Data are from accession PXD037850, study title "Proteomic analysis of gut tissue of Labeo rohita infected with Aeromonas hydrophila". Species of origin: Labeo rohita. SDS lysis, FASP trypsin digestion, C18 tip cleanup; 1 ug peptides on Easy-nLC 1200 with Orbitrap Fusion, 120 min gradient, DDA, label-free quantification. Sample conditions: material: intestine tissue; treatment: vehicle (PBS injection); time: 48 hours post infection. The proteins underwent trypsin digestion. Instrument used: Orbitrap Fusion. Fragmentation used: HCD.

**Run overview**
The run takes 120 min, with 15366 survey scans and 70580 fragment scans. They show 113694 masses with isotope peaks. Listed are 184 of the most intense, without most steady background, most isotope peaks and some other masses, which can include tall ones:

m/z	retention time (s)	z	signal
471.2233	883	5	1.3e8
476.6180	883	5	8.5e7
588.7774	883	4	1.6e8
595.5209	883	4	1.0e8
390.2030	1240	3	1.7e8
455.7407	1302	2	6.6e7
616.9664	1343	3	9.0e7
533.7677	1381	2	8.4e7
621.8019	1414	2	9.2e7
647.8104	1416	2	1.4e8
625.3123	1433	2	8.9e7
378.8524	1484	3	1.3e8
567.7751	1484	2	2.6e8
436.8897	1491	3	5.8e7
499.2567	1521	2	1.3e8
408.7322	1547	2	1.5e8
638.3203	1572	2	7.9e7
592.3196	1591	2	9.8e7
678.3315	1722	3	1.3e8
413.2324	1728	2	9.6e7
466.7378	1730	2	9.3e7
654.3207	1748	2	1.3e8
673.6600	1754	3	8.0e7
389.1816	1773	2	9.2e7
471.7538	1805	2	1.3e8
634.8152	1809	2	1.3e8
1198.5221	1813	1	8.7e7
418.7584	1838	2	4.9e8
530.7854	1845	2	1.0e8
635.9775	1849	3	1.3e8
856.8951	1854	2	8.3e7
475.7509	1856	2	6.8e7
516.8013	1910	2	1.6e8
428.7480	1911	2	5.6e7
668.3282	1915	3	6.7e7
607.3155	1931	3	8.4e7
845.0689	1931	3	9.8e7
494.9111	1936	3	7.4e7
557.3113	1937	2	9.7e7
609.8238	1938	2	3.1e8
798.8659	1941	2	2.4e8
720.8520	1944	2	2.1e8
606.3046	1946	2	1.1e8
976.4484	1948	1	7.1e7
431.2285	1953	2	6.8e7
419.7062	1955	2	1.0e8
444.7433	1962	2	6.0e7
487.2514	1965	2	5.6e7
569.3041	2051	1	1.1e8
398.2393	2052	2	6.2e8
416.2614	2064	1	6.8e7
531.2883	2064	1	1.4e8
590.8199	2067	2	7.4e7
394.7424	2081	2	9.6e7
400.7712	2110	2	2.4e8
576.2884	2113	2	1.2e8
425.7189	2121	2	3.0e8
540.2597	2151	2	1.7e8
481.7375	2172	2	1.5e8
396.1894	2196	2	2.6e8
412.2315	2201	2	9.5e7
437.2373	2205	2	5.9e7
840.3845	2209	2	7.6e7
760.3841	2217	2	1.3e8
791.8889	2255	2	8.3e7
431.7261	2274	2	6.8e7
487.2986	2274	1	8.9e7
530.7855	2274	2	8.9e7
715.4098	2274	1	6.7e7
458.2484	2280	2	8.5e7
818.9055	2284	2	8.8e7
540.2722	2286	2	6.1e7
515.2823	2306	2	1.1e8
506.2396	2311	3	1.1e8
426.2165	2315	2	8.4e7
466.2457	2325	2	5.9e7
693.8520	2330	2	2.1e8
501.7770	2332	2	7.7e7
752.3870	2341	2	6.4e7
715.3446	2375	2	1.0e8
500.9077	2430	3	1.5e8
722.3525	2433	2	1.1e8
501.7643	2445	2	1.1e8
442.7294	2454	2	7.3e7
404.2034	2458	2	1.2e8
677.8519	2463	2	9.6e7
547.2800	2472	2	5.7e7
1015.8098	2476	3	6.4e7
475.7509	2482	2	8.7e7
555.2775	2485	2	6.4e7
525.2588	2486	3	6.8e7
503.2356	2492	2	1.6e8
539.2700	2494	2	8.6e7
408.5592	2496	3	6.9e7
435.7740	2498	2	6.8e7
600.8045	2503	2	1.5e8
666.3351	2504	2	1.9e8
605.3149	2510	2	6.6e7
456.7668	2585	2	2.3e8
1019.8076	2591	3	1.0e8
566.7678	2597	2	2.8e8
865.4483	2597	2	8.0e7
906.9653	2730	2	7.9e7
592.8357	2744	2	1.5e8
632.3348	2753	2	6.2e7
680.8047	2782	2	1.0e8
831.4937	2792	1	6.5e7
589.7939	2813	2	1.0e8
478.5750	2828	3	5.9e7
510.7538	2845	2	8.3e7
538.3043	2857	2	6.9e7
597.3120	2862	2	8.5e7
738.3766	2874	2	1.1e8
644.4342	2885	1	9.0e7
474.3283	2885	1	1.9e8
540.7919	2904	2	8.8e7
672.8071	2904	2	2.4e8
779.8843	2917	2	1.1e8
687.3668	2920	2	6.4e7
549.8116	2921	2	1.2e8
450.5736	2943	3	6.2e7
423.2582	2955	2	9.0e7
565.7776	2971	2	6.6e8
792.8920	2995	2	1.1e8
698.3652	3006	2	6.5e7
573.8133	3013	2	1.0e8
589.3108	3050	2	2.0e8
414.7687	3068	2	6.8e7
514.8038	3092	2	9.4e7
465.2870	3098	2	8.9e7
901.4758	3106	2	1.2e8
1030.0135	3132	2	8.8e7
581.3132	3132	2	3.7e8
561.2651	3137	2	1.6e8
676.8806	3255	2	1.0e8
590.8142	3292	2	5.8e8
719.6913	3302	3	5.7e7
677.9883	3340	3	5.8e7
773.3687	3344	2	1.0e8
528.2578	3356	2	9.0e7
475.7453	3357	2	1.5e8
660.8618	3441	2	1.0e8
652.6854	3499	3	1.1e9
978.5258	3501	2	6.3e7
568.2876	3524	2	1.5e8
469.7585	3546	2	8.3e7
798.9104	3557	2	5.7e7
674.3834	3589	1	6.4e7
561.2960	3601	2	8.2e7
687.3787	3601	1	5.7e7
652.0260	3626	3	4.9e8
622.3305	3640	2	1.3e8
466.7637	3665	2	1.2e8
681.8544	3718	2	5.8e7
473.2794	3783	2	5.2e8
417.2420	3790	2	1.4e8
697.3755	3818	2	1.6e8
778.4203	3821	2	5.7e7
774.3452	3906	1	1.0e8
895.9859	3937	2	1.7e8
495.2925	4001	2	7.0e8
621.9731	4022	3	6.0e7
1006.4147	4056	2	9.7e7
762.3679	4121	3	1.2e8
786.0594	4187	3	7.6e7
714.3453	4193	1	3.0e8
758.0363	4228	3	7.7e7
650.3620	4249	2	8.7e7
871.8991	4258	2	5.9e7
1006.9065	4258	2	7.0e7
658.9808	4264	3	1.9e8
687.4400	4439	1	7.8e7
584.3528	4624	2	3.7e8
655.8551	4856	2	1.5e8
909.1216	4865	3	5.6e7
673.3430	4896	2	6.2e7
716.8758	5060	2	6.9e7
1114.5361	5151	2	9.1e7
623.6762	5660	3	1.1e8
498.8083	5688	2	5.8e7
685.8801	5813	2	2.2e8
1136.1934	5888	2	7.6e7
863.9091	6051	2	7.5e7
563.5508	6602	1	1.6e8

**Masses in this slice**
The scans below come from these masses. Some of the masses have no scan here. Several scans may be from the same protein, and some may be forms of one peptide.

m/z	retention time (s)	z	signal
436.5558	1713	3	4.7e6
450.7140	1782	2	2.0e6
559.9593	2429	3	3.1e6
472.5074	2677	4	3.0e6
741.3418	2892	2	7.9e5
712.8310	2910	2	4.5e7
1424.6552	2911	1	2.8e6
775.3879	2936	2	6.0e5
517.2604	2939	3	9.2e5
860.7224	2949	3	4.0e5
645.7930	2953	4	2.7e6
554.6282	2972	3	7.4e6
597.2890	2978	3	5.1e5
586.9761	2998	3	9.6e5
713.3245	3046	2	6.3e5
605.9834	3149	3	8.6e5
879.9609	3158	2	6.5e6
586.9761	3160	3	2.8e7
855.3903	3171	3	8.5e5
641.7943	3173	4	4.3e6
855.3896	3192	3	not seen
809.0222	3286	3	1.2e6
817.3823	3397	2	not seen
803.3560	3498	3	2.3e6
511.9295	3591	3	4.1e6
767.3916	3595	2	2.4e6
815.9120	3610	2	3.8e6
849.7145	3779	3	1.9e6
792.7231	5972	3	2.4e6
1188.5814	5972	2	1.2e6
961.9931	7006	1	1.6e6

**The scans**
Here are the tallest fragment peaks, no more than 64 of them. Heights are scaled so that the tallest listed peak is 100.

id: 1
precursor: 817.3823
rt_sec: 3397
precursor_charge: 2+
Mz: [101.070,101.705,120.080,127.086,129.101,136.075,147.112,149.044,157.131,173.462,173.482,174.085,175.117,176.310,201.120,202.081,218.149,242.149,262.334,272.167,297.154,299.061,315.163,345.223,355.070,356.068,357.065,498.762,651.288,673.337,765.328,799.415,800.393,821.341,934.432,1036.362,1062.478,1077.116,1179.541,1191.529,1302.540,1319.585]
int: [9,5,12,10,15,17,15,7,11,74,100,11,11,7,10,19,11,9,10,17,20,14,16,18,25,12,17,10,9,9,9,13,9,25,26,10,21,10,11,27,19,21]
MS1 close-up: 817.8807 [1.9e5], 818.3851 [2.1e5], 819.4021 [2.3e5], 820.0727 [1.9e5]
Ion assignments: 147.11 y1+ +K, 218.15 y2+ +A, 821.34 y7+, 934.43 y8+ +L, 1062.48 y9+ +Q, 1191.53 y10+ +E, 1319.59 y11+ +Q, 202.08 b2+ +NS, 315.16 b3+ +L, 129.10 y1-H2O+, 201.12 y2-NH3+, 651.29 y11-H2O++, 297.15 b3-H2O+, 174.09 a2+, 101.07 imm(Q)
Shortlist: {"NSLQEQLEEESEAK": 0.99}
Protein: Myosin-11-like isoform X1 (ROHU_015601, A0A498NNZ3)

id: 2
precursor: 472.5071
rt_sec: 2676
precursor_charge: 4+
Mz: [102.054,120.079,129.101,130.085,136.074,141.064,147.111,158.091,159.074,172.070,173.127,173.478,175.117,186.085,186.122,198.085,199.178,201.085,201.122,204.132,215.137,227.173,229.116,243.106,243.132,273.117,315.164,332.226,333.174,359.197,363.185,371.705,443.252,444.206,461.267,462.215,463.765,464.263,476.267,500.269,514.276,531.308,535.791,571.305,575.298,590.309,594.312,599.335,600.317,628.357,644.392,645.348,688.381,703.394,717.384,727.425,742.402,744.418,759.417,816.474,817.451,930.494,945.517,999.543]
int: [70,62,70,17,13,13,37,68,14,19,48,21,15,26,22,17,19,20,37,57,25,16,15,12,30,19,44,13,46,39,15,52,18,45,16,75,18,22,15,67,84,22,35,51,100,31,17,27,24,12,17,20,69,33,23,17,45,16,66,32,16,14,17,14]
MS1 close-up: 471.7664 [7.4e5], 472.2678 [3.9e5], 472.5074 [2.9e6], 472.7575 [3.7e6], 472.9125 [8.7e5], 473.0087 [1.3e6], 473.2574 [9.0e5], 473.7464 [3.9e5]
Ion assignments: 147.11 y1+ +K, 204.13 y2+ +G, 333.17 y3+ +E, 462.22 y4+ +E, 575.30 y5+ +L, 688.38 y6+ +L, 129.10 b2++ +KK, 628.36 b5+ +LEE, 727.43 b6+ +V, 443.25 b8++ +TG, 999.54 b9+ +N, 500.27 b9++, 535.79 b10++ +A, 600.32 b11++ +E, 130.09 y1-NH3+, 186.12 y2-H2O+, 315.16 y3-H2O+, 444.21 y4-H2O+, 243.11 int(GNA), 273.12 int(TGN), 102.05 imm(E)
Shortlist: {"KKLEEVTGNAELLEEGK": 0.99}
Protein: Myosin-11-like isoform X1 (ROHU_015601, A0A498NNZ3)

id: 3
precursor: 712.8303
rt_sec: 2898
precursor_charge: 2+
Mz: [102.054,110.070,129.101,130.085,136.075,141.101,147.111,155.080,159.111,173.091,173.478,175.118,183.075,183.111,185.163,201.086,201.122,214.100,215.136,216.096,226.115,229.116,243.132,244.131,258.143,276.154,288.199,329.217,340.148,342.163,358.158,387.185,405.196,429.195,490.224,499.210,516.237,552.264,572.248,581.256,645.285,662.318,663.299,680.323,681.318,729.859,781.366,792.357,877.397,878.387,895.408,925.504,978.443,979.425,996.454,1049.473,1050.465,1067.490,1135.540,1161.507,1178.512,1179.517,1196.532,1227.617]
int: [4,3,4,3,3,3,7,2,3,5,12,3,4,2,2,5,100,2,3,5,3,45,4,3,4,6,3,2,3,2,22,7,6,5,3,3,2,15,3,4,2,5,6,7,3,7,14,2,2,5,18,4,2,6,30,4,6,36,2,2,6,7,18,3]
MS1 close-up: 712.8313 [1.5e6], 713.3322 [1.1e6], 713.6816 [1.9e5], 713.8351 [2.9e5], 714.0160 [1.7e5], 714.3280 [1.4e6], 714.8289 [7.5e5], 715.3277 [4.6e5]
Ion assignments: 147.11 y1+ +K, 276.15 y2+ +E, 405.20 y3+ +E, 552.26 y4+ +F, 680.32 y5+ +Q, 781.37 y6+ +T, 895.41 y7+ +N, 996.45 y8+ +T, 1067.49 y9+ +A, 1196.53 y10+ +E, 229.12 b2+ +DL, 358.16 b3+ +E, 429.20 b4+ +A, 129.10 y1-H2O+, 130.09 y1-NH3+, 258.14 y2-H2O+, 387.19 y3-H2O+, 663.30 y5-NH3+, 877.40 y7-H2O+, 878.39 y7-NH3+, 978.44 y8-H2O+, 979.43 y8-NH3+, 1049.47 y9-H2O+, 1050.47 y9-NH3+, 1179.52 y10-NH3+, 340.15 b3-H2O+, 201.12 a2+, 155.08 int(AT-H2O), 173.09 int(AT), 183.08 int(EA-H2O), 201.09 int(EA), 215.14 int(LE-CO), 216.10 int(TN), 243.13 int(LE), 102.05 imm(E)
Shortlist: {"DLEATNTQFEEK": 0.99}
Protein: Myosin-11-like isoform X1 (ROHU_015601, A0A498NNZ3)

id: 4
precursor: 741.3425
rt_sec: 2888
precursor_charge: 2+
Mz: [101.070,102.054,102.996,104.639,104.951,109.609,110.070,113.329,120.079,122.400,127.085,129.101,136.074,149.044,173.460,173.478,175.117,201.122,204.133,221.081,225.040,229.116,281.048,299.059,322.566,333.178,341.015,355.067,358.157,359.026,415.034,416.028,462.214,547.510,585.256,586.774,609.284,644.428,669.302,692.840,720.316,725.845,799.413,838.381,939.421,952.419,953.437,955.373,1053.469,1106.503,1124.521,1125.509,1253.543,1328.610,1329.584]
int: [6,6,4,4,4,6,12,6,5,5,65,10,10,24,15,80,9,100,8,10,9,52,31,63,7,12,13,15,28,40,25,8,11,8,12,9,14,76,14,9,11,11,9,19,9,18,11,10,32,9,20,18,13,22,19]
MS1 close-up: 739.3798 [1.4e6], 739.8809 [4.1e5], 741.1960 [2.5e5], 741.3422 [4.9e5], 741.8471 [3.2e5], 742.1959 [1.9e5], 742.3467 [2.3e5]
Relative to scan 3, this peptide measures about 57.02 Da heavier. Shared peaks include that scan's b2+ and b3+. Moved by the same mass: scan 3's y2+ to 333.18, y3+ to 462.21, y4+ to 609.28, y6+ to 838.38, y7+ to 952.42.
Ion assignments: 333.18 y2+ +E(+57.02)K, 462.21 y3+ +E, 609.28 y4+ +F, 838.38 y6+ +TQ, 952.42 y7+ +N, 1053.47 y8+ +T, 1124.52 y9+ +A, 1253.54 y10+ +E, 229.12 b2+ +DL, 358.16 b3+ +E, 129.10 y1-H2O+, 720.32 y5-NH3+, 1106.50 y9-H2O+, 201.12 a2+, 101.07 imm(Q), 102.05 imm(E), 120.08 imm(F)
Shortlist: {"DLEATNTQFEE(+57.02)K": 0.60, "DLEATNTQFEEK(+57.02)": 0.10}
The site of the modification is ambiguous.
Protein: Myosin-11-like isoform X1 (ROHU_015601, A0A498NNZ3), if the peptide is right

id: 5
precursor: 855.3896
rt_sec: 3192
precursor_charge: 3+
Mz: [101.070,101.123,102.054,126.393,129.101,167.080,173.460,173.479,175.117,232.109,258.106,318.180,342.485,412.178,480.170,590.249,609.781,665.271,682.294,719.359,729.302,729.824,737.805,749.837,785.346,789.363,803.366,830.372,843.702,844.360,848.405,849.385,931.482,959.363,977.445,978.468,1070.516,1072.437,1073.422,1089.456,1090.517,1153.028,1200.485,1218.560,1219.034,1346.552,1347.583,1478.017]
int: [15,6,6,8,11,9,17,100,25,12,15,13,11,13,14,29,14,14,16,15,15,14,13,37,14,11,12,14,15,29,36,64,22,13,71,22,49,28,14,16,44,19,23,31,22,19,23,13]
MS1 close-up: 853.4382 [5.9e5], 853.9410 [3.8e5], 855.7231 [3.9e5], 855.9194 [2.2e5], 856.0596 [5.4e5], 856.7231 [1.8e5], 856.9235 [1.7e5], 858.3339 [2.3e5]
Ion assignments: 175.12 y1+ +R, 719.36 y6+, 848.41 y7+ +E, 977.45 y8+ +E, 1090.52 y9+ +L, 1153.03 y19++, 1218.56 y20++ +M, 1089.46 b9+, 1346.55 b11+ +QE, 737.81 b12++ +Q, 729.82 y12-NH3++, 959.36 b8-NH3+, 480.17 b8-NH3++, 1072.44 b9-NH3+, 1200.49 b10-NH3+, 665.27 b11-NH3++, 729.30 b12-NH3++, 785.35 b13-H2O++, 101.07 a1+, 232.11 a2+, 849.39 prec-H2O+++, 258.11 int(QE), 102.05 imm(E)
Shortlist: {"QMEDDRNSLQEQLEEESEAKR": 0.90}
Protein: Myosin-11-like isoform X1 (ROHU_015601, A0A498NNZ3)

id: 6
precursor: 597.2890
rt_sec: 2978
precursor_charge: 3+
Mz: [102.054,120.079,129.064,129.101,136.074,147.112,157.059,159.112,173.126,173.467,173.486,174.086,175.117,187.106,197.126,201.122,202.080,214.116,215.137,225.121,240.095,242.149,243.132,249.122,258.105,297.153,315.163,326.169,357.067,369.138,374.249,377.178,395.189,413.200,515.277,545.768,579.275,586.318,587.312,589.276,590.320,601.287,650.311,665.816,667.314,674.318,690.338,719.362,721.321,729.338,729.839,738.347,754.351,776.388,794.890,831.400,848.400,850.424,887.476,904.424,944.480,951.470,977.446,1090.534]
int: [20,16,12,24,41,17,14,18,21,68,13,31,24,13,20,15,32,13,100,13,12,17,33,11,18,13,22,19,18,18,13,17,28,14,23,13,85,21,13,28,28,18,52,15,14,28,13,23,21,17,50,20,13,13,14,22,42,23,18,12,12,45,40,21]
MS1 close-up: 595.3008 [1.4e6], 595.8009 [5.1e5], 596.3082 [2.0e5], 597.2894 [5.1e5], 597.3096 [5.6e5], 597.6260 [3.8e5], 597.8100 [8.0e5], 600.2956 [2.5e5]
Against scan 1, the neutral mass is about 156.10 Da heavier. The peaks in common include that scan's b2+ and b3+. Shifted by that mass: that scan's y2+ to 374.25 (y3+ here), y7+ to 977.45 (y8+ here), y8+ to 1090.53 (y9+ here).
Ion assignments: 175.12 y1+ +R, 374.25 y3+ +AK, 590.32 y5+ +SE, 719.36 y6+ +E, 848.40 y7+ +E, 977.45 y8+ +E, 1090.53 y9+ +L, 545.77 y9++, 674.32 y11++ +EQ, 738.35 y12++ +Q, 794.89 y13++ +L, 202.08 b2+ +NS, 315.16 b3+ +L, 601.29 y10-NH3++, 729.34 y12-H2O++, 729.84 y12-NH3++, 297.15 b3-H2O+, 174.09 a2+, 102.05 imm(E)
Shortlist: {"NSLQEQLEEESEAKR": 0.99}
Protein: Myosin-11-like isoform X1 (ROHU_015601, A0A498NNZ3)
Looks chimeric with: EITSLAPSTM(+15.99)K/2 at m/z 597.31, with 147.11 y1+, 243.13 b2+, 579.28 y5+, 650.31 y6+, 850.42 y8+, 951.47 y9+

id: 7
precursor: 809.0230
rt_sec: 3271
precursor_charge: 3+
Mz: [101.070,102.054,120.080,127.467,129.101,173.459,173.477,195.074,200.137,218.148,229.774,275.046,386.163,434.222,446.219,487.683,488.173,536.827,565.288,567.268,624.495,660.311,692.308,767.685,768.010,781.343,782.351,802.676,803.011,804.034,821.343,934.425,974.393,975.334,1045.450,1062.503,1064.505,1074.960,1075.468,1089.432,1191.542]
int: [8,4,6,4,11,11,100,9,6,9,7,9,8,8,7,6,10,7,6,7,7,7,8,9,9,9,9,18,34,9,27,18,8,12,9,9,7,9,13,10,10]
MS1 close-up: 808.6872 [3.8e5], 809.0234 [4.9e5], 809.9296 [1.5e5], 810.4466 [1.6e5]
Ion assignments: 218.15 y2+ +AK, 434.22 y4+ +SE, 692.31 y6+ +EE, 821.34 y7+ +E, 934.43 y8+ +L, 1062.50 y9+ +Q, 1191.54 y10+ +E, 660.31 y11++ +Q, 1074.96 y18++, 129.10 y1-H2O+, 200.14 y2-H2O+, 1045.45 y9-NH3+, 975.33 b8-NH3+, 487.68 b8-H2O++, 488.17 b8-NH3++, 101.07 a1+, 802.68 prec-H2O+++, 803.01 prec-NH3+++, 386.16 int(QEQ), 102.05 imm(E), 1075.47 y18++ iso1
Shortlist: {"QM(+15.99)EDDRNSLQEQLEEESEAK selected as M+1": 0.90}
Protein: Myosin-11-like isoform X1 (ROHU_015601, A0A498NNZ3)

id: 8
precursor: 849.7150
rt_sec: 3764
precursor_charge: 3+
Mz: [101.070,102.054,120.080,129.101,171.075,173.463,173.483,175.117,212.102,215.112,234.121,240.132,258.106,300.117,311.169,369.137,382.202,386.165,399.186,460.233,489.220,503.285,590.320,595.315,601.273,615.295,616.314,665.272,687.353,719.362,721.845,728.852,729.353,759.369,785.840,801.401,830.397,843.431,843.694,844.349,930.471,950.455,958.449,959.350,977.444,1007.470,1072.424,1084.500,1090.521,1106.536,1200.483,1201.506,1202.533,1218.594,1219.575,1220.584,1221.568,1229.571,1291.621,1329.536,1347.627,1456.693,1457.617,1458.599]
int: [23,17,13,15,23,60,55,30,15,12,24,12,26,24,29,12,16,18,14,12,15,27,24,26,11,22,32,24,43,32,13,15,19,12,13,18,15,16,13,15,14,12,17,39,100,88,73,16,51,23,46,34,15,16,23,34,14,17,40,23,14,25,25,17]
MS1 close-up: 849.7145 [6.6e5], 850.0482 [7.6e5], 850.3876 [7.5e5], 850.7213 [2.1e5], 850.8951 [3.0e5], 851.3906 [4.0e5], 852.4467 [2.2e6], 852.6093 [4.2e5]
Relative to scan 5, this peptide measures about 17.02 Da lighter. Recurring here: scan 5's y1+, y6+, y8+ and y9+. Shifted by that mass: scan 5's b9+ to 1072.42, b11+ to 1329.54.
Ion assignments: 175.12 y1+ +R, 503.29 y4+ +EAK, 590.32 y5+ +S, 719.36 y6+ +E, 977.44 y8+ +EE, 489.22 y8++, 1090.52 y9+ +L, 1218.59 y10+ +Q, 1347.63 y11+ +E, 959.35 b8+, 1072.42 b9+ +L, 1200.48 b10+ +Q, 1329.54 b11+ +E, 665.27 b11++, 1457.62 b12+ +Q, 785.84 b13++ +L, 830.40 y7-H2O+, 601.27 y10-NH3++, 729.35 y12-H2O++, 843.69 prec-H2O+++, 386.17 int(QEQ), 101.07 imm(Q), 102.05 imm(E)
Shortlist: {"(-17.03)-QMEDDRNSLQEQLEEESEAKR": 0.99}
Protein: Myosin-11-like isoform X1 (ROHU_015601, A0A498NNZ3)

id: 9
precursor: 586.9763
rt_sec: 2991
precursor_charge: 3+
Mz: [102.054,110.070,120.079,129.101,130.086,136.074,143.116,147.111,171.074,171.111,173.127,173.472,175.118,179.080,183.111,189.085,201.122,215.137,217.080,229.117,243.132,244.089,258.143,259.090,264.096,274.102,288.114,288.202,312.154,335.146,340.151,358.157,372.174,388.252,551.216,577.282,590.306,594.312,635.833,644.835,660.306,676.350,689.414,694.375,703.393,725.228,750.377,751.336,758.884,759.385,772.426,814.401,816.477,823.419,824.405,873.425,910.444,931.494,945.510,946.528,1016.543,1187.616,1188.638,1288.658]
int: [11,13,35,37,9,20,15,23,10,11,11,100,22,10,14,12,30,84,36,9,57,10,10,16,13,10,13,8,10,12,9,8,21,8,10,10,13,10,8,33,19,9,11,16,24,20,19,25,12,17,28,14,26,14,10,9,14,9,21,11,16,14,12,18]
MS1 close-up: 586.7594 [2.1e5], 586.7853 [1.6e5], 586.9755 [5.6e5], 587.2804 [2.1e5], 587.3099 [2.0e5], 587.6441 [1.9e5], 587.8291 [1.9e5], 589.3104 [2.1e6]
Ion assignments: 147.11 y1+ +K, 590.31 y5+, 703.39 y6+ +L, 816.48 y7+ +L, 945.51 y8+ +E, 1016.54 y9+ +A, 1187.62 y11+ +GN, 594.31 y11++, 1288.66 y12+ +T, 644.84 y12++, 694.38 y13++ +V, 758.88 y14++ +E, 823.42 y15++ +E, 243.13 b2+ +LE, 372.17 b3+ +E, 814.40 b8+, 129.10 y1-H2O+, 130.09 y1-NH3+, 635.83 y12-H2O++, 750.38 y14-NH3++, 215.14 a2+, 258.14 int(VTG), 358.16 int(EEV), 102.05 imm(E), 759.39 y14++ iso1
Shortlist: {"LEEVTGNAELLEEGKK": 0.99}
Protein: Myosin-11-like isoform X1 (ROHU_015601, A0A498NNZ3)

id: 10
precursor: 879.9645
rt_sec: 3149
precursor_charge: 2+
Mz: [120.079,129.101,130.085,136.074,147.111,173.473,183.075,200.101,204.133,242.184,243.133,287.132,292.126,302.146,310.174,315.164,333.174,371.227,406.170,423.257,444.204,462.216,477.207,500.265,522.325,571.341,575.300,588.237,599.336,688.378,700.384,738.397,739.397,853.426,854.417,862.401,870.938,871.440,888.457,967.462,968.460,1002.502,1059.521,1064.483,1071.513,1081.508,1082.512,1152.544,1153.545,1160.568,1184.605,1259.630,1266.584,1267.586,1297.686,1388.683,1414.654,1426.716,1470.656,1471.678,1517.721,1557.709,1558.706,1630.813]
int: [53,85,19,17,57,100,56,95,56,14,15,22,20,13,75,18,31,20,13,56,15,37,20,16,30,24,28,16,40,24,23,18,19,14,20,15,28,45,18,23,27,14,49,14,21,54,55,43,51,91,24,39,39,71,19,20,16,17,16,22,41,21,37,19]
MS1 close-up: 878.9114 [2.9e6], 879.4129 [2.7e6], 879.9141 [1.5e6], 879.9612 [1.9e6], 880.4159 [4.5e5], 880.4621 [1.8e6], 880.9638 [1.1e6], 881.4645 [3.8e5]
Relative to scan 2, the neutral mass is about 128.08 Da lighter. Shared peaks include scan 2's y1+, y2+, y3+, y4+, y5+ and y6+. Moved by the same mass: scan 2's b5+ to 500.27 (b4+ here), b6+ to 599.34 (b5+ here), b9+ to 871.44 (b8+ here).
Ion assignments: 147.11 y1+ +K, 204.13 y2+ +G, 333.17 y3+ +E, 462.22 y4+ +E, 575.30 y5+ +L, 688.38 y6+ +L, 888.46 y8+ +AE, 1002.50 y9+ +N, 1059.52 y10+ +G, 1160.57 y11+ +T, 1259.63 y12+ +V, 1388.68 y13+ +E, 1517.72 y14+ +E, 1630.81 y15+ +L, 242.18 b2+ +KL, 371.23 b3+ +E, 500.27 b4+ +E, 599.34 b5+ +V, 700.38 b6+ +T, 871.44 b8+ +GN, 1071.51 b10+ +AE, 1184.61 b11+ +L, 1297.69 b12+ +L, 1426.72 b13+ +E, 129.10 y1-H2O+, 130.09 y1-NH3+, 315.16 y3-H2O+, 444.20 y4-H2O+, 739.40 b7-H2O+, 853.43 b8-H2O+, 854.42 b8-NH3+, 571.34 a5+, 870.94 prec-H2O++, 243.13 int(LE)
Shortlist: {"KLEEVTGNAELLEEGK": 0.99}
Protein: Myosin-11-like isoform X1 (ROHU_015601, A0A498NNZ3)
Looks chimeric with: AQSGFNANNDSEVLYK/2 at m/z 878.91, with 200.10 b2+, 287.13 b3+, 310.17 y2+, 423.26 y3+, 522.33 y4+, 738.40 y6+, 967.46 y8+, 1081.51 y9+, 1152.54 y10+, 1266.58 y11+, 1557.71 y14+

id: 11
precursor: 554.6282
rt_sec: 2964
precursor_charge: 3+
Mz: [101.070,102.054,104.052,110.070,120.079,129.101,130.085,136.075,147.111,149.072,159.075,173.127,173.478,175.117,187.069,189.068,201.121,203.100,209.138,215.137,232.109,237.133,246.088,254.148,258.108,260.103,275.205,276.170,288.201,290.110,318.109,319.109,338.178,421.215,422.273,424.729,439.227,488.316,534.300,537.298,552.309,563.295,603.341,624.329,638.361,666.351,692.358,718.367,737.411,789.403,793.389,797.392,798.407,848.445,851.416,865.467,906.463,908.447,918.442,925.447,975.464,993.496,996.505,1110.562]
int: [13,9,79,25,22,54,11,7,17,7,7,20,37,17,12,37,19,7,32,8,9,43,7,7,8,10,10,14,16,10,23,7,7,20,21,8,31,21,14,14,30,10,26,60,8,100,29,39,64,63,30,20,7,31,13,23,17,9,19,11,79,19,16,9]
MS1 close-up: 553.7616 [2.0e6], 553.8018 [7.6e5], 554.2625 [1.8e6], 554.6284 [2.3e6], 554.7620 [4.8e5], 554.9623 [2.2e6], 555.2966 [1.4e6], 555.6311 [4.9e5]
Ion assignments: 147.11 y1+ +K, 275.21 y2+ +K, 422.27 y3+ +F, 537.30 y4+ +D, 624.33 y5+ +S, 737.41 y6+ +L, 865.47 y7+ +Q, 996.51 y8+ +M, 237.13 b2+ +HV, 338.18 b3+ +T, 439.23 b4+ +T, 552.31 b5+ +L, 666.35 b6+ +N, 797.39 b7+ +M, 925.45 b8+ +Q, 129.10 y1-H2O+, 130.09 y1-NH3+, 848.45 y7-NH3+, 424.73 y7-NH3++, 421.22 b4-H2O+, 534.30 b5-H2O+, 209.14 a2+, 203.10 int(TT), 215.14 int(TL), 232.11 int(MQ-CO), 246.09 int(NM), 260.10 int(MQ), 276.17 int(FK), 101.07 imm(Q), 104.05 imm(M), 110.07 imm(H), 120.08 imm(F)
Shortlist: {"HVTTLNMQLSDFKK": 0.99}
Protein: Myosin-11-like isoform X1 (ROHU_015601, A0A498NNZ3)
Looks chimeric with: LSLTESEISK/2 at m/z 553.80, with 201.12 b2+, 563.30 y5+, 793.39 y7+, 906.46 y8+, 993.50 y9+

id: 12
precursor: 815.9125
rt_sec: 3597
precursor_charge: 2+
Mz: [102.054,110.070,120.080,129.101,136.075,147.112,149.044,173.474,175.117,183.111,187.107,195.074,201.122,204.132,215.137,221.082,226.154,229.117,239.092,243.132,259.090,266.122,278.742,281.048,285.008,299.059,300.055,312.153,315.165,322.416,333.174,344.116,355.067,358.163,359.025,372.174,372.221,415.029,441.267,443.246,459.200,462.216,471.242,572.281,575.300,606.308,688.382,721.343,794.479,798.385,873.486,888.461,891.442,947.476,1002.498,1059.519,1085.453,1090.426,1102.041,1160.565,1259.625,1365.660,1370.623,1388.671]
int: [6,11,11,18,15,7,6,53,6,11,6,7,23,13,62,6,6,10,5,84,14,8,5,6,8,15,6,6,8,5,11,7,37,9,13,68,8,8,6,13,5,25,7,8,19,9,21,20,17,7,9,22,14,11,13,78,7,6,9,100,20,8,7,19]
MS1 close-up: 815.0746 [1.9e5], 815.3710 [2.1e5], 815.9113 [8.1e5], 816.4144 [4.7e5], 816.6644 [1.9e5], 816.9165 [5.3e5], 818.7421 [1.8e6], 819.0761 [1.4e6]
Relative to scan 9, this peptide measures about 128.10 Da lighter. Shared peaks include scan 9's b2+, b3+ and y1+. Shifted by that mass: that scan's y5+ to 462.22 (y4+ here), y6+ to 575.30 (y5+ here), y7+ to 688.38 (y6+ here), y9+ to 888.46 (y8+ here), y11+ to 1059.52 (y10+ here).
Ion assignments: 147.11 y1+ +K, 204.13 y2+ +G, 333.17 y3+ +E, 462.22 y4+ +E, 575.30 y5+ +L, 688.38 y6+ +L, 888.46 y8+ +AE, 1002.50 y9+ +N, 1059.52 y10+ +G, 1160.57 y11+ +T, 1259.63 y12+ +V, 1388.67 y13+ +E, 243.13 b2+ +LE, 372.17 b3+ +E, 471.24 b4+ +V, 129.10 y1-H2O+, 187.11 y2-NH3+, 315.17 y3-H2O+, 572.28 y11-NH3++, 215.14 a2+, 443.25 a4+, 183.11 int(VT-H2O), 201.12 int(VT), 229.12 int(EV), 259.09 int(EE), 102.05 imm(E)
Shortlist: {"LEEVTGNAELLEEGK": 0.99}
Protein: Myosin-11-like isoform X1 (ROHU_015601, A0A498NNZ3)

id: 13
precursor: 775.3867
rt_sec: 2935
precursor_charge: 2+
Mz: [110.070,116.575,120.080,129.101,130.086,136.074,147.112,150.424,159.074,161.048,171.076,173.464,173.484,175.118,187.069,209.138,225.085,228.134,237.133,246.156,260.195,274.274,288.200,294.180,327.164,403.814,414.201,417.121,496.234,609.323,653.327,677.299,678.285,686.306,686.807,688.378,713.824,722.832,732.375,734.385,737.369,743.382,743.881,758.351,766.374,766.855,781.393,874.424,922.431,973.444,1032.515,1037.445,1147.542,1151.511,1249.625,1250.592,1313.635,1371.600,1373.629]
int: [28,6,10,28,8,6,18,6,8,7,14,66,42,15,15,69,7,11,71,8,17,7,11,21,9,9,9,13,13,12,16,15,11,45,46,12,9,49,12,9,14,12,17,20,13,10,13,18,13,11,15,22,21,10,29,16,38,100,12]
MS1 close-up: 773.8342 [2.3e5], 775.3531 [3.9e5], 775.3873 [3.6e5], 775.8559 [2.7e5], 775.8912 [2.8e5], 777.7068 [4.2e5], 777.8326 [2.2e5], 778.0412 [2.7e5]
Ion assignments: 147.11 y1+ +K, 294.18 y2+ +F, 496.23 y4+ +SD, 609.32 y5+ +L, 737.37 y6+ +Q, 1313.64 y11+, 237.13 b2+ +HV, 129.10 y1-H2O+, 130.09 y1-NH3+, 1249.63 y11-CH4SO+, 209.14 a2+, 743.38 prec-CH4SO++, 766.37 prec-H2O++, 766.86 prec-NH3++, 110.07 imm(H), 120.08 imm(F), 743.88 prec-CH4SO++ iso1
Shortlist: {"HVTTLNM(+15.99)QLSDFK": 0.99}
Protein: Myosin-11-like isoform X1 (ROHU_015601, A0A498NNZ3)

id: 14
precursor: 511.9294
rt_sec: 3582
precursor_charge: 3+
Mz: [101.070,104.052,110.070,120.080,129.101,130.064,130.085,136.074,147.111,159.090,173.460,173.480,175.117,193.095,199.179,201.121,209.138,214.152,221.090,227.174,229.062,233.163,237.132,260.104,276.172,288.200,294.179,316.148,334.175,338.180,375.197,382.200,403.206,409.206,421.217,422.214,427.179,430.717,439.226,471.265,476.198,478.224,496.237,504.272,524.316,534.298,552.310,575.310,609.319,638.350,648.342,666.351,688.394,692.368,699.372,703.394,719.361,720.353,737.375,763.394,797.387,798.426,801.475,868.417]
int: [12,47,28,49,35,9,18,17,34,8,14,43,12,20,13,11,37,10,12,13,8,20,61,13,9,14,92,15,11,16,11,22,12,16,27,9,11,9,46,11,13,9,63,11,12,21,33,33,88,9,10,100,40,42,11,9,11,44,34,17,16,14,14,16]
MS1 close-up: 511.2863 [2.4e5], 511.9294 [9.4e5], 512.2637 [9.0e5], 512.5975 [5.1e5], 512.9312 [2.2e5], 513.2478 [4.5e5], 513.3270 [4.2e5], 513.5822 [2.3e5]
Compared with scan 13, the neutral mass is about 15.99 Da lighter. Recurring here: scan 13's b2+, y1+, y2+, y4+, y5+ and y6+.
Ion assignments: 147.11 y1+ +K, 294.18 y2+ +F, 409.21 y3+ +D, 496.24 y4+ +S, 609.32 y5+ +L, 737.38 y6+ +Q, 868.42 y7+ +M, 237.13 b2+ +HV, 338.18 b3+ +T, 439.23 b4+ +T, 552.31 b5+ +L, 666.35 b6+ +N, 797.39 b7+ +M, 129.10 y1-H2O+, 130.09 y1-NH3+, 478.22 y4-H2O+, 719.36 y6-H2O+, 720.35 y6-NH3+, 421.22 b4-H2O+, 534.30 b5-H2O+, 648.34 b6-H2O+, 209.14 a2+, 524.32 a5+, 201.12 int(VT), 260.10 int(MQ), 316.15 int(LSD), 101.07 imm(Q), 104.05 imm(M), 110.07 imm(H), 120.08 imm(F)
Shortlist: {"HVTTLNMQLSDFK": 0.99}
Protein: Myosin-11-like isoform X1 (ROHU_015601, A0A498NNZ3)

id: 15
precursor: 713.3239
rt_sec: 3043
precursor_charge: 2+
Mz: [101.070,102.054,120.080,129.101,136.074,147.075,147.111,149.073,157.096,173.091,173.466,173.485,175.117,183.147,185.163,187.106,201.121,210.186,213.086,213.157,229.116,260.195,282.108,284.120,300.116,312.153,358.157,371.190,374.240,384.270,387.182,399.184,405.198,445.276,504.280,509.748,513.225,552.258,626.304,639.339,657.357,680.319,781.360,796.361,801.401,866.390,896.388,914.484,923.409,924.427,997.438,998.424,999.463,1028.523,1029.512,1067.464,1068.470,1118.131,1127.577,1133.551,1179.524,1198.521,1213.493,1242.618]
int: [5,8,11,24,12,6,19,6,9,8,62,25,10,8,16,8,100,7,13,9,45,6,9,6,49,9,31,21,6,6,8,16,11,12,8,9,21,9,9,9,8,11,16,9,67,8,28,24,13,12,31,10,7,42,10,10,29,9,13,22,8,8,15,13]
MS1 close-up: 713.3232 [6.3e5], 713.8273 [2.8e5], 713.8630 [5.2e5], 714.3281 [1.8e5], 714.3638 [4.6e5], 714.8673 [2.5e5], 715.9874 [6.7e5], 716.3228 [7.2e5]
Against scan 3, the neutral mass is about 0.99 Da heavier. Shared peaks include that scan's b2+, b3+, y1+, y3+, y4+, y5+ and y6+. Shifted by that mass: scan 3's y7+ to 896.39, y8+ to 997.44, y9+ to 1068.47.
Ion assignments: 147.11 y1+ +K, 405.20 y3+ +EE, 552.26 y4+ +F, 680.32 y5+ +Q, 781.36 y6+ +T, 896.39 y7+ +N(+0.98), 997.44 y8+ +T, 1068.47 y9+ +A, 229.12 b2+ +DL, 358.16 b3+ +E, 129.10 y1-H2O+, 387.18 y3-H2O+, 201.12 a2+, 101.07 imm(Q), 102.05 imm(E), 120.08 imm(F)
Shortlist: {"DLEATN(+0.98)TQFEEK": 0.99}
Protein: Myosin-11-like isoform X1 (ROHU_015601, A0A498NNZ3)

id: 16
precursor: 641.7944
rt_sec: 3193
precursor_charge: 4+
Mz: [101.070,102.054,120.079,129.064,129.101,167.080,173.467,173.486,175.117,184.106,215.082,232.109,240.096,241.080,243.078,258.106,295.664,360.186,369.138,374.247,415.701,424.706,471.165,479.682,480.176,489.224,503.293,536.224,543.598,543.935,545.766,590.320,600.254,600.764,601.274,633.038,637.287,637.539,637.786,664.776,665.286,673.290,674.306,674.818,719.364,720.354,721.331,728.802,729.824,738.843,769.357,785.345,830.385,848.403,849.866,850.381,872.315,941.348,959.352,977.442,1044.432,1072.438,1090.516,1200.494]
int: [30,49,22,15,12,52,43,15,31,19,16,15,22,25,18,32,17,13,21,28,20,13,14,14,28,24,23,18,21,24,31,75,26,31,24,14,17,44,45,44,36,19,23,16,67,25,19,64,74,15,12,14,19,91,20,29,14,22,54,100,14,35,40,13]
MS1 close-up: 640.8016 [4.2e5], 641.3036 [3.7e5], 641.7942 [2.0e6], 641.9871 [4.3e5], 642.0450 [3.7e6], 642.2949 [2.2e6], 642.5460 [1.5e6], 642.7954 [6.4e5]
Same neutral mass as scan 5, at another charge and at about the same time. The peaks in common include scan 5's y1+, y6+, y7+, y8+ and y9+.
Ion assignments: 175.12 y1+ +R, 374.25 y3+ +AK, 503.29 y4+ +E, 590.32 y5+ +S, 295.66 y5++, 719.36 y6+ +E, 360.19 y6++, 848.40 y7+ +E, 424.71 y7++, 977.44 y8+ +E, 489.22 y8++, 1090.52 y9+ +L, 545.77 y9++, 830.39 y7-H2O+, 415.70 y7-H2O++, 729.82 y12-NH3++, 243.08 b2-NH3+, 872.32 b7-NH3+, 959.35 b8-NH3+, 479.68 b8-H2O++, 480.18 b8-NH3++, 536.22 b9-H2O++, 1200.49 b10-NH3+, 600.25 b10-H2O++, 664.78 b11-H2O++, 728.80 b12-H2O++, 785.35 b13-H2O++, 849.87 b14-H2O++, 101.07 a1+, 232.11 a2+, 637.29 prec-H2O++++, 637.54 prec-NH3++++, 240.10 int(QE-H2O), 258.11 int(QE), 102.05 imm(E), 637.79 prec-NH3++++ iso1
Shortlist: {"QMEDDRNSLQEQLEEESEAKR": 0.90}
Protein: Myosin-11-like isoform X1 (ROHU_015601, A0A498NNZ3)

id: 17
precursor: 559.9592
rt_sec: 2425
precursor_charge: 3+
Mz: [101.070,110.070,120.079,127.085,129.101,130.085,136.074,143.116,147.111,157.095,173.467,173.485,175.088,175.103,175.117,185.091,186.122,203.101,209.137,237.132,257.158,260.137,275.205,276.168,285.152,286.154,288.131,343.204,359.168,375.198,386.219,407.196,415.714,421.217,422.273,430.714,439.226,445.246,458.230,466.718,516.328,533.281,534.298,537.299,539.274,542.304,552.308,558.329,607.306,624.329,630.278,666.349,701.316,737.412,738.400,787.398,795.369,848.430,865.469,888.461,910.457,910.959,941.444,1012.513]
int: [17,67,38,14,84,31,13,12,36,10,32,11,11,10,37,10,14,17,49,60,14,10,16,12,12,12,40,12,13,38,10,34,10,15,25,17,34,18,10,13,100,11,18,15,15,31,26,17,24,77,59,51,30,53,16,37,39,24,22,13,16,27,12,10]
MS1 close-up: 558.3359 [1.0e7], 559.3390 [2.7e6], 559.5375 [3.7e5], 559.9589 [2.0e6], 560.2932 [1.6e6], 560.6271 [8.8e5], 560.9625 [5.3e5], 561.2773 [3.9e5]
Compared with scan 11, this peptide measures about 15.99 Da heavier. Shared peaks include that scan's b6+, y1+, y2+, y3+, y4+, y5+, y6+ and y7+. Moved by the same mass: that scan's b8+ to 941.44.
Ion assignments: 147.11 y1+ +K, 275.21 y2+ +K, 422.27 y3+ +F, 537.30 y4+ +D, 624.33 y5+ +S, 737.41 y6+ +L, 865.47 y7+ +Q, 237.13 b2+ +HV, 439.23 b4+ +TT, 552.31 b5+ +L, 666.35 b6+ +N, 407.20 b7++ +M(+15.99), 941.44 b8+ +Q, 129.10 y1-H2O+, 130.09 y1-NH3+, 607.31 y5-NH3+, 421.22 b4-H2O+, 534.30 b5-H2O+, 795.37 b7-H2O+, 209.14 a2+, 185.09 int(TT-H2O), 203.10 int(TT), 276.17 int(FK), 101.07 imm(Q), 110.07 imm(H), 120.08 imm(F)
Shortlist: {"HVTTLNM(+15.99)QLSDFKK": 0.99}
Protein: Myosin-11-like isoform X1 (ROHU_015601, A0A498NNZ3)

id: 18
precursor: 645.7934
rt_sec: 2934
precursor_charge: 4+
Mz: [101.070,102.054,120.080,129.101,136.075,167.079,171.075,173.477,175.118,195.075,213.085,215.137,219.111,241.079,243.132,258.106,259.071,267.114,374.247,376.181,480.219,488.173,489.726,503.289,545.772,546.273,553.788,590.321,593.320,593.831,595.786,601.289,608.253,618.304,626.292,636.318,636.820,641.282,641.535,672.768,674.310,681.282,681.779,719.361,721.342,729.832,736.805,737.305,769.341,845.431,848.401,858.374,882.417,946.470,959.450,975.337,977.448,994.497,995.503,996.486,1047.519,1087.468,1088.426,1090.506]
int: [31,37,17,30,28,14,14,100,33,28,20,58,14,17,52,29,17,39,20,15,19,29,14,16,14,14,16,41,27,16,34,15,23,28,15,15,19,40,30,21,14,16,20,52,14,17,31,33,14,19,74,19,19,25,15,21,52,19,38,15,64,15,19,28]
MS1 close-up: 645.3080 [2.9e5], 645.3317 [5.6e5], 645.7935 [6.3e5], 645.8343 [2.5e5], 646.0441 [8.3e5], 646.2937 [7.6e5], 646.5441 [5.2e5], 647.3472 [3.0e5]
Against scan 16, the neutral mass is about 16.00 Da heavier. The peaks in common include that scan's y1+, y3+, y4+, y5+, y6+, y7+, y8+ and y9++.
Ion assignments: 175.12 y1+ +R, 374.25 y3+ +AK, 503.29 y4+ +E, 590.32 y5+ +S, 719.36 y6+ +E, 848.40 y7+ +E, 977.45 y8+ +E, 545.77 y9++ +L, 674.31 y11++ +EQ, 681.78 b11++, 480.22 y8-H2O++, 601.29 y10-NH3++, 729.83 y12-NH3++, 259.07 b2-NH3+, 975.34 b8-NH3+, 488.17 b8-NH3++, 1088.43 b9-NH3+, 608.25 b10-H2O++, 672.77 b11-H2O++, 736.81 b12-H2O++, 101.07 a1+, 641.28 prec-H2O++++, 641.54 prec-NH3++++, 215.14 int(LE-CO), 243.13 int(LE), 258.11 int(QE), 102.05 imm(E), 546.27 y9++ iso1, 737.31 b12-H2O++ iso1
Shortlist: {"QM(+15.99)EDDRNSLQEQLEEESEAKR": 0.99}
Protein: Myosin-11-like isoform X1 (ROHU_015601, A0A498NNZ3)

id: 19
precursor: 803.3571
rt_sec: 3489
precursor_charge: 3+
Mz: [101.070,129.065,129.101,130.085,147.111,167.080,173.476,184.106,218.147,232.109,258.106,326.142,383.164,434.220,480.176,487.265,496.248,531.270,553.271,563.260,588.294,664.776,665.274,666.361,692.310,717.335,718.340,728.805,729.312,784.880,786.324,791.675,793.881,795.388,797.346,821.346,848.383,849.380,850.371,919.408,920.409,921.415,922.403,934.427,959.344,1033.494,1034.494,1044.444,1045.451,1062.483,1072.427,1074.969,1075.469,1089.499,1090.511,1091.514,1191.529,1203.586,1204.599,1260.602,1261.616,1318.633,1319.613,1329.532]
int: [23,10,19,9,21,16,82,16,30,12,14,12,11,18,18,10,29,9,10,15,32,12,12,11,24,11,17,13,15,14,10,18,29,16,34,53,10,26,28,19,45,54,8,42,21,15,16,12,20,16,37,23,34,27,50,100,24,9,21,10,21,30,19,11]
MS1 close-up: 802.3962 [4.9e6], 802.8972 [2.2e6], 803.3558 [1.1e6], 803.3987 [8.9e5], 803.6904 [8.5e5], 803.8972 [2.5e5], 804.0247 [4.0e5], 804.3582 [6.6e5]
Compared with scan 5, the neutral mass is about 156.10 Da lighter. Shifted by that mass, divided by the ion's charge: that scan's y6+ to 563.26 (y5+ here), y7+ to 692.31 (y6+ here), y8+ to 821.35 (y7+ here), y9+ to 934.43 (y8+ here), y19++ to 1074.97 (y18++ here).
Ion assignments: 147.11 y1+ +K, 218.15 y2+ +A, 434.22 y4+ +SE, 563.26 y5+ +E, 692.31 y6+ +E, 821.35 y7+ +E, 934.43 y8+ +L, 1062.48 y9+ +Q, 1191.53 y10+ +E, 1074.97 y18++, 129.10 y1-H2O+, 130.09 y1-NH3+, 1045.45 y9-NH3+, 959.34 b8-NH3+, 480.18 b8-NH3++, 1072.43 b9-NH3+, 1329.53 b11-NH3+, 664.78 b11-H2O++, 728.81 b12-H2O++, 101.07 a1+, 232.11 a2+, 797.35 prec-H2O+++, 665.27 b11-H2O++ iso1, 729.31 b12-H2O++ iso1, 1075.47 y18++ iso1
Shortlist: {"QMEDDRNSLQEQLEEESEAK": 0.99}
Protein: Myosin-11-like isoform X1 (ROHU_015601, A0A498NNZ3)

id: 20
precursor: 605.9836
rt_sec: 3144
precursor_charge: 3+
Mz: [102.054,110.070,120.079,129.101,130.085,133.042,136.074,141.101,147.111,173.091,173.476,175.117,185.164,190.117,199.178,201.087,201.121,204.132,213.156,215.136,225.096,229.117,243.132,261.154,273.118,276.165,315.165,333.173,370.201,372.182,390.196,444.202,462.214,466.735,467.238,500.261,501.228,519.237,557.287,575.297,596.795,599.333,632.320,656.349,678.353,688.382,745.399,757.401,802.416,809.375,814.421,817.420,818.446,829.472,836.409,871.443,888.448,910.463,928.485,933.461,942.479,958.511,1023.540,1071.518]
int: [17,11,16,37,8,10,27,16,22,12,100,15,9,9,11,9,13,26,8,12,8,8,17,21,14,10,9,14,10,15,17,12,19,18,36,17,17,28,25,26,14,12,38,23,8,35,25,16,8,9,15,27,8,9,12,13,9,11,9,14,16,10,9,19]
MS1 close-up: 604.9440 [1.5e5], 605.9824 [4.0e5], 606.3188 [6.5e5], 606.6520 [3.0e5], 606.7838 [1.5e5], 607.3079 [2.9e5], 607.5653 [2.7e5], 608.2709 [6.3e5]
Ion assignments: 147.11 y1+ +K, 204.13 y2+ +G, 333.17 y3+ +E, 462.21 y4+ +E, 575.30 y5+ +L, 688.38 y6+ +L, 817.42 y7+ +E, 557.29 b4+, 656.35 b5+ +V, 757.40 b6+ +T, 814.42 b7+ +G, 129.10 y1-H2O+, 130.09 y1-NH3+, 315.17 y3-H2O+, 444.20 y4-H2O+, 141.10 b2-H2O++, 370.20 b6-H2O++, 910.46 b8-H2O+, 273.12 int(TGN), 372.18 int(VTGN), 102.05 imm(E)
Shortlist: {"(+57.02)-KLEEVTGNAELLEEGK": 0.25, "KLE(+57.02)EVTGNAELLEEGK": 0.10, "KLEE(+57.02)VTGNAELLEEGK": 0.10, "KLEEVTGNAELLE(+57.02)EGK": 0.10}
The site of the modification is ambiguous.
Protein: Myosin-11-like isoform X1 (ROHU_015601, A0A498NNZ3), if the peptide is right

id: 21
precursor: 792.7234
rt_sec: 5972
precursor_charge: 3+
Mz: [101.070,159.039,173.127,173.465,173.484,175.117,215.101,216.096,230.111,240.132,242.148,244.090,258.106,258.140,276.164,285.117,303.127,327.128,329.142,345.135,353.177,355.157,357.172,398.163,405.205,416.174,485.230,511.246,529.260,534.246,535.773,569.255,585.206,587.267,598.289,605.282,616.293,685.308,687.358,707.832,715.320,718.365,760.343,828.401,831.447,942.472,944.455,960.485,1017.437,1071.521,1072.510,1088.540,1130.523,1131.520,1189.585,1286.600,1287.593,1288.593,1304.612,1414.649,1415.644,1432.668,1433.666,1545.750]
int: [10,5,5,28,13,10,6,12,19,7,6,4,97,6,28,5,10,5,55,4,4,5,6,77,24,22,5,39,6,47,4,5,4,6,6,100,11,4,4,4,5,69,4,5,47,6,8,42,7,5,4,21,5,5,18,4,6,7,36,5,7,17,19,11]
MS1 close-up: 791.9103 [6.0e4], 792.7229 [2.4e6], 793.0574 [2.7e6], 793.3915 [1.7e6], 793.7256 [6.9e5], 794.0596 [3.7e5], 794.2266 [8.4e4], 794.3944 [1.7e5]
Ion assignments: 175.12 y1+ +R, 276.16 y2+ +T, 405.21 y3+ +E, 534.25 y4+ +E, 605.28 y5+ +A, 718.37 y6+ +L, 831.45 y7+ +L, 960.49 y8+ +E, 1088.54 y9+ +Q, 1189.59 y10+ +T, 1304.61 y11+ +D, 1432.67 y12+ +Q, 1545.75 y13+ +L, 159.04 b1+ +(+43.01)-D, 258.11 b2+ +V, 329.14 b3+ +A, 416.17 b4+ +S, 529.26 b5+ +L, 616.29 b6+ +S, 944.46 b9+ +SQL, 1072.51 b10+ +Q, 1288.59 b12+ +DT, 587.27 y5-H2O+, 942.47 y8-H2O+, 1071.52 y9-NH3+, 535.77 y9-H2O++, 1286.60 y11-H2O+, 1287.59 y11-NH3+, 1414.65 y12-H2O+, 1415.64 y12-NH3+, 707.83 y12-H2O++, 828.40 y14-H2O++, 398.16 b4-H2O+, 511.25 b5-H2O+, 598.29 b6-H2O+, 685.31 b7-H2O+, 230.11 a2+, 216.10 int(SQ), 240.13 int(VAS-H2O), 242.15 int(QL), 244.09 int(QD), 258.14 int(VAS), 285.12 int(SSQ-H2O), 303.13 int(SSQ), 327.13 int(QDT-H2O), 345.14 int(QDT), 357.17 int(LQD), 485.23 int(QLQD), 101.07 imm(Q), 1433.67 y12+ iso1
Shortlist: {"(+43.01)-DVASLSSQLQDTQELLAEETR": 0.90}
Protein: Myosin-11-like isoform X1 (ROHU_015601, A0A498NNZ3)

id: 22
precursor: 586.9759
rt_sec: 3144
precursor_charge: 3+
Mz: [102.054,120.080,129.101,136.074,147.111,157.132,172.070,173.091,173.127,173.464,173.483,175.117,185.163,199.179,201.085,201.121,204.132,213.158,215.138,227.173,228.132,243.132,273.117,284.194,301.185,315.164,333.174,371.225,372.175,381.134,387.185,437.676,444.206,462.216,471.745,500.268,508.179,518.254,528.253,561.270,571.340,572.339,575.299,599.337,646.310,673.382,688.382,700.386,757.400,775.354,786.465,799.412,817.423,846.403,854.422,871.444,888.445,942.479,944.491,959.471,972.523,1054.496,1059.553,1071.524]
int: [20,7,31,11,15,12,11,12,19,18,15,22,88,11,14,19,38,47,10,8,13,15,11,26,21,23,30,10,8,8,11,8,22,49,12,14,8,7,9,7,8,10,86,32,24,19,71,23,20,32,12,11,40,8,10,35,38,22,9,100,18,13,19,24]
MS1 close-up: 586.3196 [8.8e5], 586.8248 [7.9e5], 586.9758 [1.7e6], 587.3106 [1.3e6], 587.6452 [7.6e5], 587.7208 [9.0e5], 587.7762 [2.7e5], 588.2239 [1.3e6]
Same neutral mass as scan 10, at another charge and at about the same time. Shared peaks include that scan's b8+, b10+, y1+, y2+, y3+, y4+, y5+ and y6+.
Ion assignments: 147.11 y1+ +K, 204.13 y2+ +G, 333.17 y3+ +E, 462.22 y4+ +E, 575.30 y5+ +L, 688.38 y6+ +L, 817.42 y7+ +E, 371.23 b3+ +KLE, 500.27 b4+ +E, 599.34 b5+ +V, 700.39 b6+ +T, 757.40 b7+ +G, 871.44 b8+ +N, 942.48 b9+ +A, 471.75 b9++, 1071.52 b10+ +E, 129.10 y1-H2O+, 315.16 y3-H2O+, 444.21 y4-H2O+, 799.41 y7-H2O+, 854.42 b8-NH3+, 1054.50 b10-NH3+, 571.34 a5+, 172.07 int(GN), 173.09 int(AE-CO), 199.18 int(LL-CO), 201.09 int(AE), 215.14 int(LE-CO), 227.17 int(LL), 243.13 int(LE), 273.12 int(TGN), 372.18 int(LEE), 102.05 imm(E)
Shortlist: {"KLEEVTGNAELLEEGK": 0.99}
Protein: Myosin-11-like isoform X1 (ROHU_015601, A0A498NNZ3)
Looks chimeric with: LSGEITGLTPGK/2 at m/z 586.83, with 201.12 b2+, 301.19 y3+, 387.19 b4+, 572.34 y6+, 673.38 y7+, 786.47 y8+, 972.52 y10+, 1059.55 y11+

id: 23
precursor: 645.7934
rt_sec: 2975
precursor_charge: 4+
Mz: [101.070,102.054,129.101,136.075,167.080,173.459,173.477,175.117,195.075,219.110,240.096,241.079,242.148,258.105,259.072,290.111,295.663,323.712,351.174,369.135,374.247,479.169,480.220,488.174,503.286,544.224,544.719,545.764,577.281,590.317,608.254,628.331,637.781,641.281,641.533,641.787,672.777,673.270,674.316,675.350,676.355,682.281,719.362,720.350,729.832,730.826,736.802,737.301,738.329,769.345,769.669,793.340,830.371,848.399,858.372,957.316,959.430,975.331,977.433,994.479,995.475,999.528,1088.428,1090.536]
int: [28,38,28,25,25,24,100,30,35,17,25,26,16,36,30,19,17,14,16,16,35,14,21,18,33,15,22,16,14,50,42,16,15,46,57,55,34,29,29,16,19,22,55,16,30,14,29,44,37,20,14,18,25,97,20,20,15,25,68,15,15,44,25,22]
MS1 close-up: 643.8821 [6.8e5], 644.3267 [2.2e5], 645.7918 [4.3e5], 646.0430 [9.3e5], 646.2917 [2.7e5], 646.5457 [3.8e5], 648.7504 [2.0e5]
The same precursor as scan 18. Shared peaks include that scan's y3+, y4+, y5+, y6+, y7+, y8+, y9++ and y11++.
Ion assignments: 175.12 y1+ +R, 374.25 y3+ +AK, 503.29 y4+ +E, 590.32 y5+ +S, 295.66 y5++, 719.36 y6+ +E, 848.40 y7+ +E, 977.43 y8+ +E, 1090.54 y9+ +L, 545.76 y9++, 674.32 y11++ +EQ, 351.17 y6-H2O++, 959.43 y8-H2O+, 480.22 y8-H2O++, 729.83 y12-NH3++, 259.07 b2-NH3+, 975.33 b8-NH3+, 488.17 b8-NH3++, 1088.43 b9-NH3+, 544.22 b9-H2O++, 544.72 b9-NH3++, 608.25 b10-H2O++, 672.78 b11-H2O++, 673.27 b11-NH3++, 736.80 b12-H2O++, 737.30 b12-NH3++, 793.34 b13-H2O++, 101.07 a1+, 641.28 prec-H2O++++, 641.53 prec-NH3++++, 240.10 int(QE-H2O), 242.15 int(LQ), 258.11 int(QE), 102.05 imm(E), 641.79 prec-NH3++++ iso1
Shortlist: {"QM(+15.99)EDDRNSLQEQLEEESEAKR": 0.90}
Protein: Myosin-11-like isoform X1 (ROHU_015601, A0A498NNZ3)

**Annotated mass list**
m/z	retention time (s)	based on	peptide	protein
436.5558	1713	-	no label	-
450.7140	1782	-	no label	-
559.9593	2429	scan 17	HVTTLNM(+15.99)QLSDFKK	Myosin-11-like isoform X1 (A0A498NNZ3)
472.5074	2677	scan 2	KKLEEVTGNAELLEEGK	Myosin-11-like isoform X1 (A0A498NNZ3)
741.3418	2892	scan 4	DLEATNTQFEE(+57.02)K (uncertain)	Myosin-11-like isoform X1 (A0A498NNZ3), if the peptide is right
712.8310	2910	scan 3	DLEATNTQFEEK	Myosin-11-like isoform X1 (A0A498NNZ3)
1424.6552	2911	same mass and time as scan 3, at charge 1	DLEATNTQFEEK	Myosin-11-like isoform X1 (A0A498NNZ3)
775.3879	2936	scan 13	HVTTLNM(+15.99)QLSDFK	Myosin-11-like isoform X1 (A0A498NNZ3)
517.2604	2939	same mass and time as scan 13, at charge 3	HVTTLNM(+15.99)QLSDFK	Myosin-11-like isoform X1 (A0A498NNZ3)
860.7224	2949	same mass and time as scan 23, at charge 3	QM(+15.99)EDDRNSLQEQLEEESEAKR	Myosin-11-like isoform X1 (A0A498NNZ3)
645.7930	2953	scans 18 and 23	QM(+15.99)EDDRNSLQEQLEEESEAKR	Myosin-11-like isoform X1 (A0A498NNZ3)
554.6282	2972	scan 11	HVTTLNMQLSDFKK	Myosin-11-like isoform X1 (A0A498NNZ3)
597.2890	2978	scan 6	NSLQEQLEEESEAKR	Myosin-11-like isoform X1 (A0A498NNZ3)
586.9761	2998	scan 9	LEEVTGNAELLEEGKK	Myosin-11-like isoform X1 (A0A498NNZ3)
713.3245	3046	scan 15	DLEATN(+0.98)TQFEEK	Myosin-11-like isoform X1 (A0A498NNZ3)
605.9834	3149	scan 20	(+57.02)-KLEEVTGNAELLEEGK (only a guess)	Myosin-11-like isoform X1 (A0A498NNZ3), if the peptide is right
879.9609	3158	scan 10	KLEEVTGNAELLEEGK	Myosin-11-like isoform X1 (A0A498NNZ3)
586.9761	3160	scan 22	KLEEVTGNAELLEEGK	Myosin-11-like isoform X1 (A0A498NNZ3)
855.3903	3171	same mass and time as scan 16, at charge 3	QMEDDRNSLQEQLEEESEAKR	Myosin-11-like isoform X1 (A0A498NNZ3)
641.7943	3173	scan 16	QMEDDRNSLQEQLEEESEAKR	Myosin-11-like isoform X1 (A0A498NNZ3)
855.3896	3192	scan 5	QMEDDRNSLQEQLEEESEAKR	Myosin-11-like isoform X1 (A0A498NNZ3)
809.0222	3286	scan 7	QM(+15.99)EDDRNSLQEQLEEESEAK selected as M+1	Myosin-11-like isoform X1 (A0A498NNZ3)
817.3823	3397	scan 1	NSLQEQLEEESEAK	Myosin-11-like isoform X1 (A0A498NNZ3)
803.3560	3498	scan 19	QMEDDRNSLQEQLEEESEAK	Myosin-11-like isoform X1 (A0A498NNZ3)
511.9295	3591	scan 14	HVTTLNMQLSDFK	Myosin-11-like isoform X1 (A0A498NNZ3)
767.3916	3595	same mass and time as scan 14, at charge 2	HVTTLNMQLSDFK	Myosin-11-like isoform X1 (A0A498NNZ3)
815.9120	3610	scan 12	LEEVTGNAELLEEGK	Myosin-11-like isoform X1 (A0A498NNZ3)
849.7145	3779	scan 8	(-17.03)-QMEDDRNSLQEQLEEESEAKR	Myosin-11-like isoform X1 (A0A498NNZ3)
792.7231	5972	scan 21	(+43.01)-DVASLSSQLQDTQELLAEETR	Myosin-11-like isoform X1 (A0A498NNZ3)
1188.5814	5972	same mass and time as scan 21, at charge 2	(+43.01)-DVASLSSQLQDTQELLAEETR	Myosin-11-like isoform X1 (A0A498NNZ3)
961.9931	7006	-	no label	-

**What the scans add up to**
- Scans 1, 2, 3, 5, 6, 7, 8, 9, 10, 11, 12, 13, 14, 15, 16, 17, 18, 19, 21, 22 and 23: 12 peptides of Myosin-11-like isoform X1 (ROHU_015601, A0A498NNZ3). These scans cover residues 1185-1205, 1216-1236, 1241-1271 and 1276-1287 of its 1816 residues. Scans 4 and 20 may belong here too.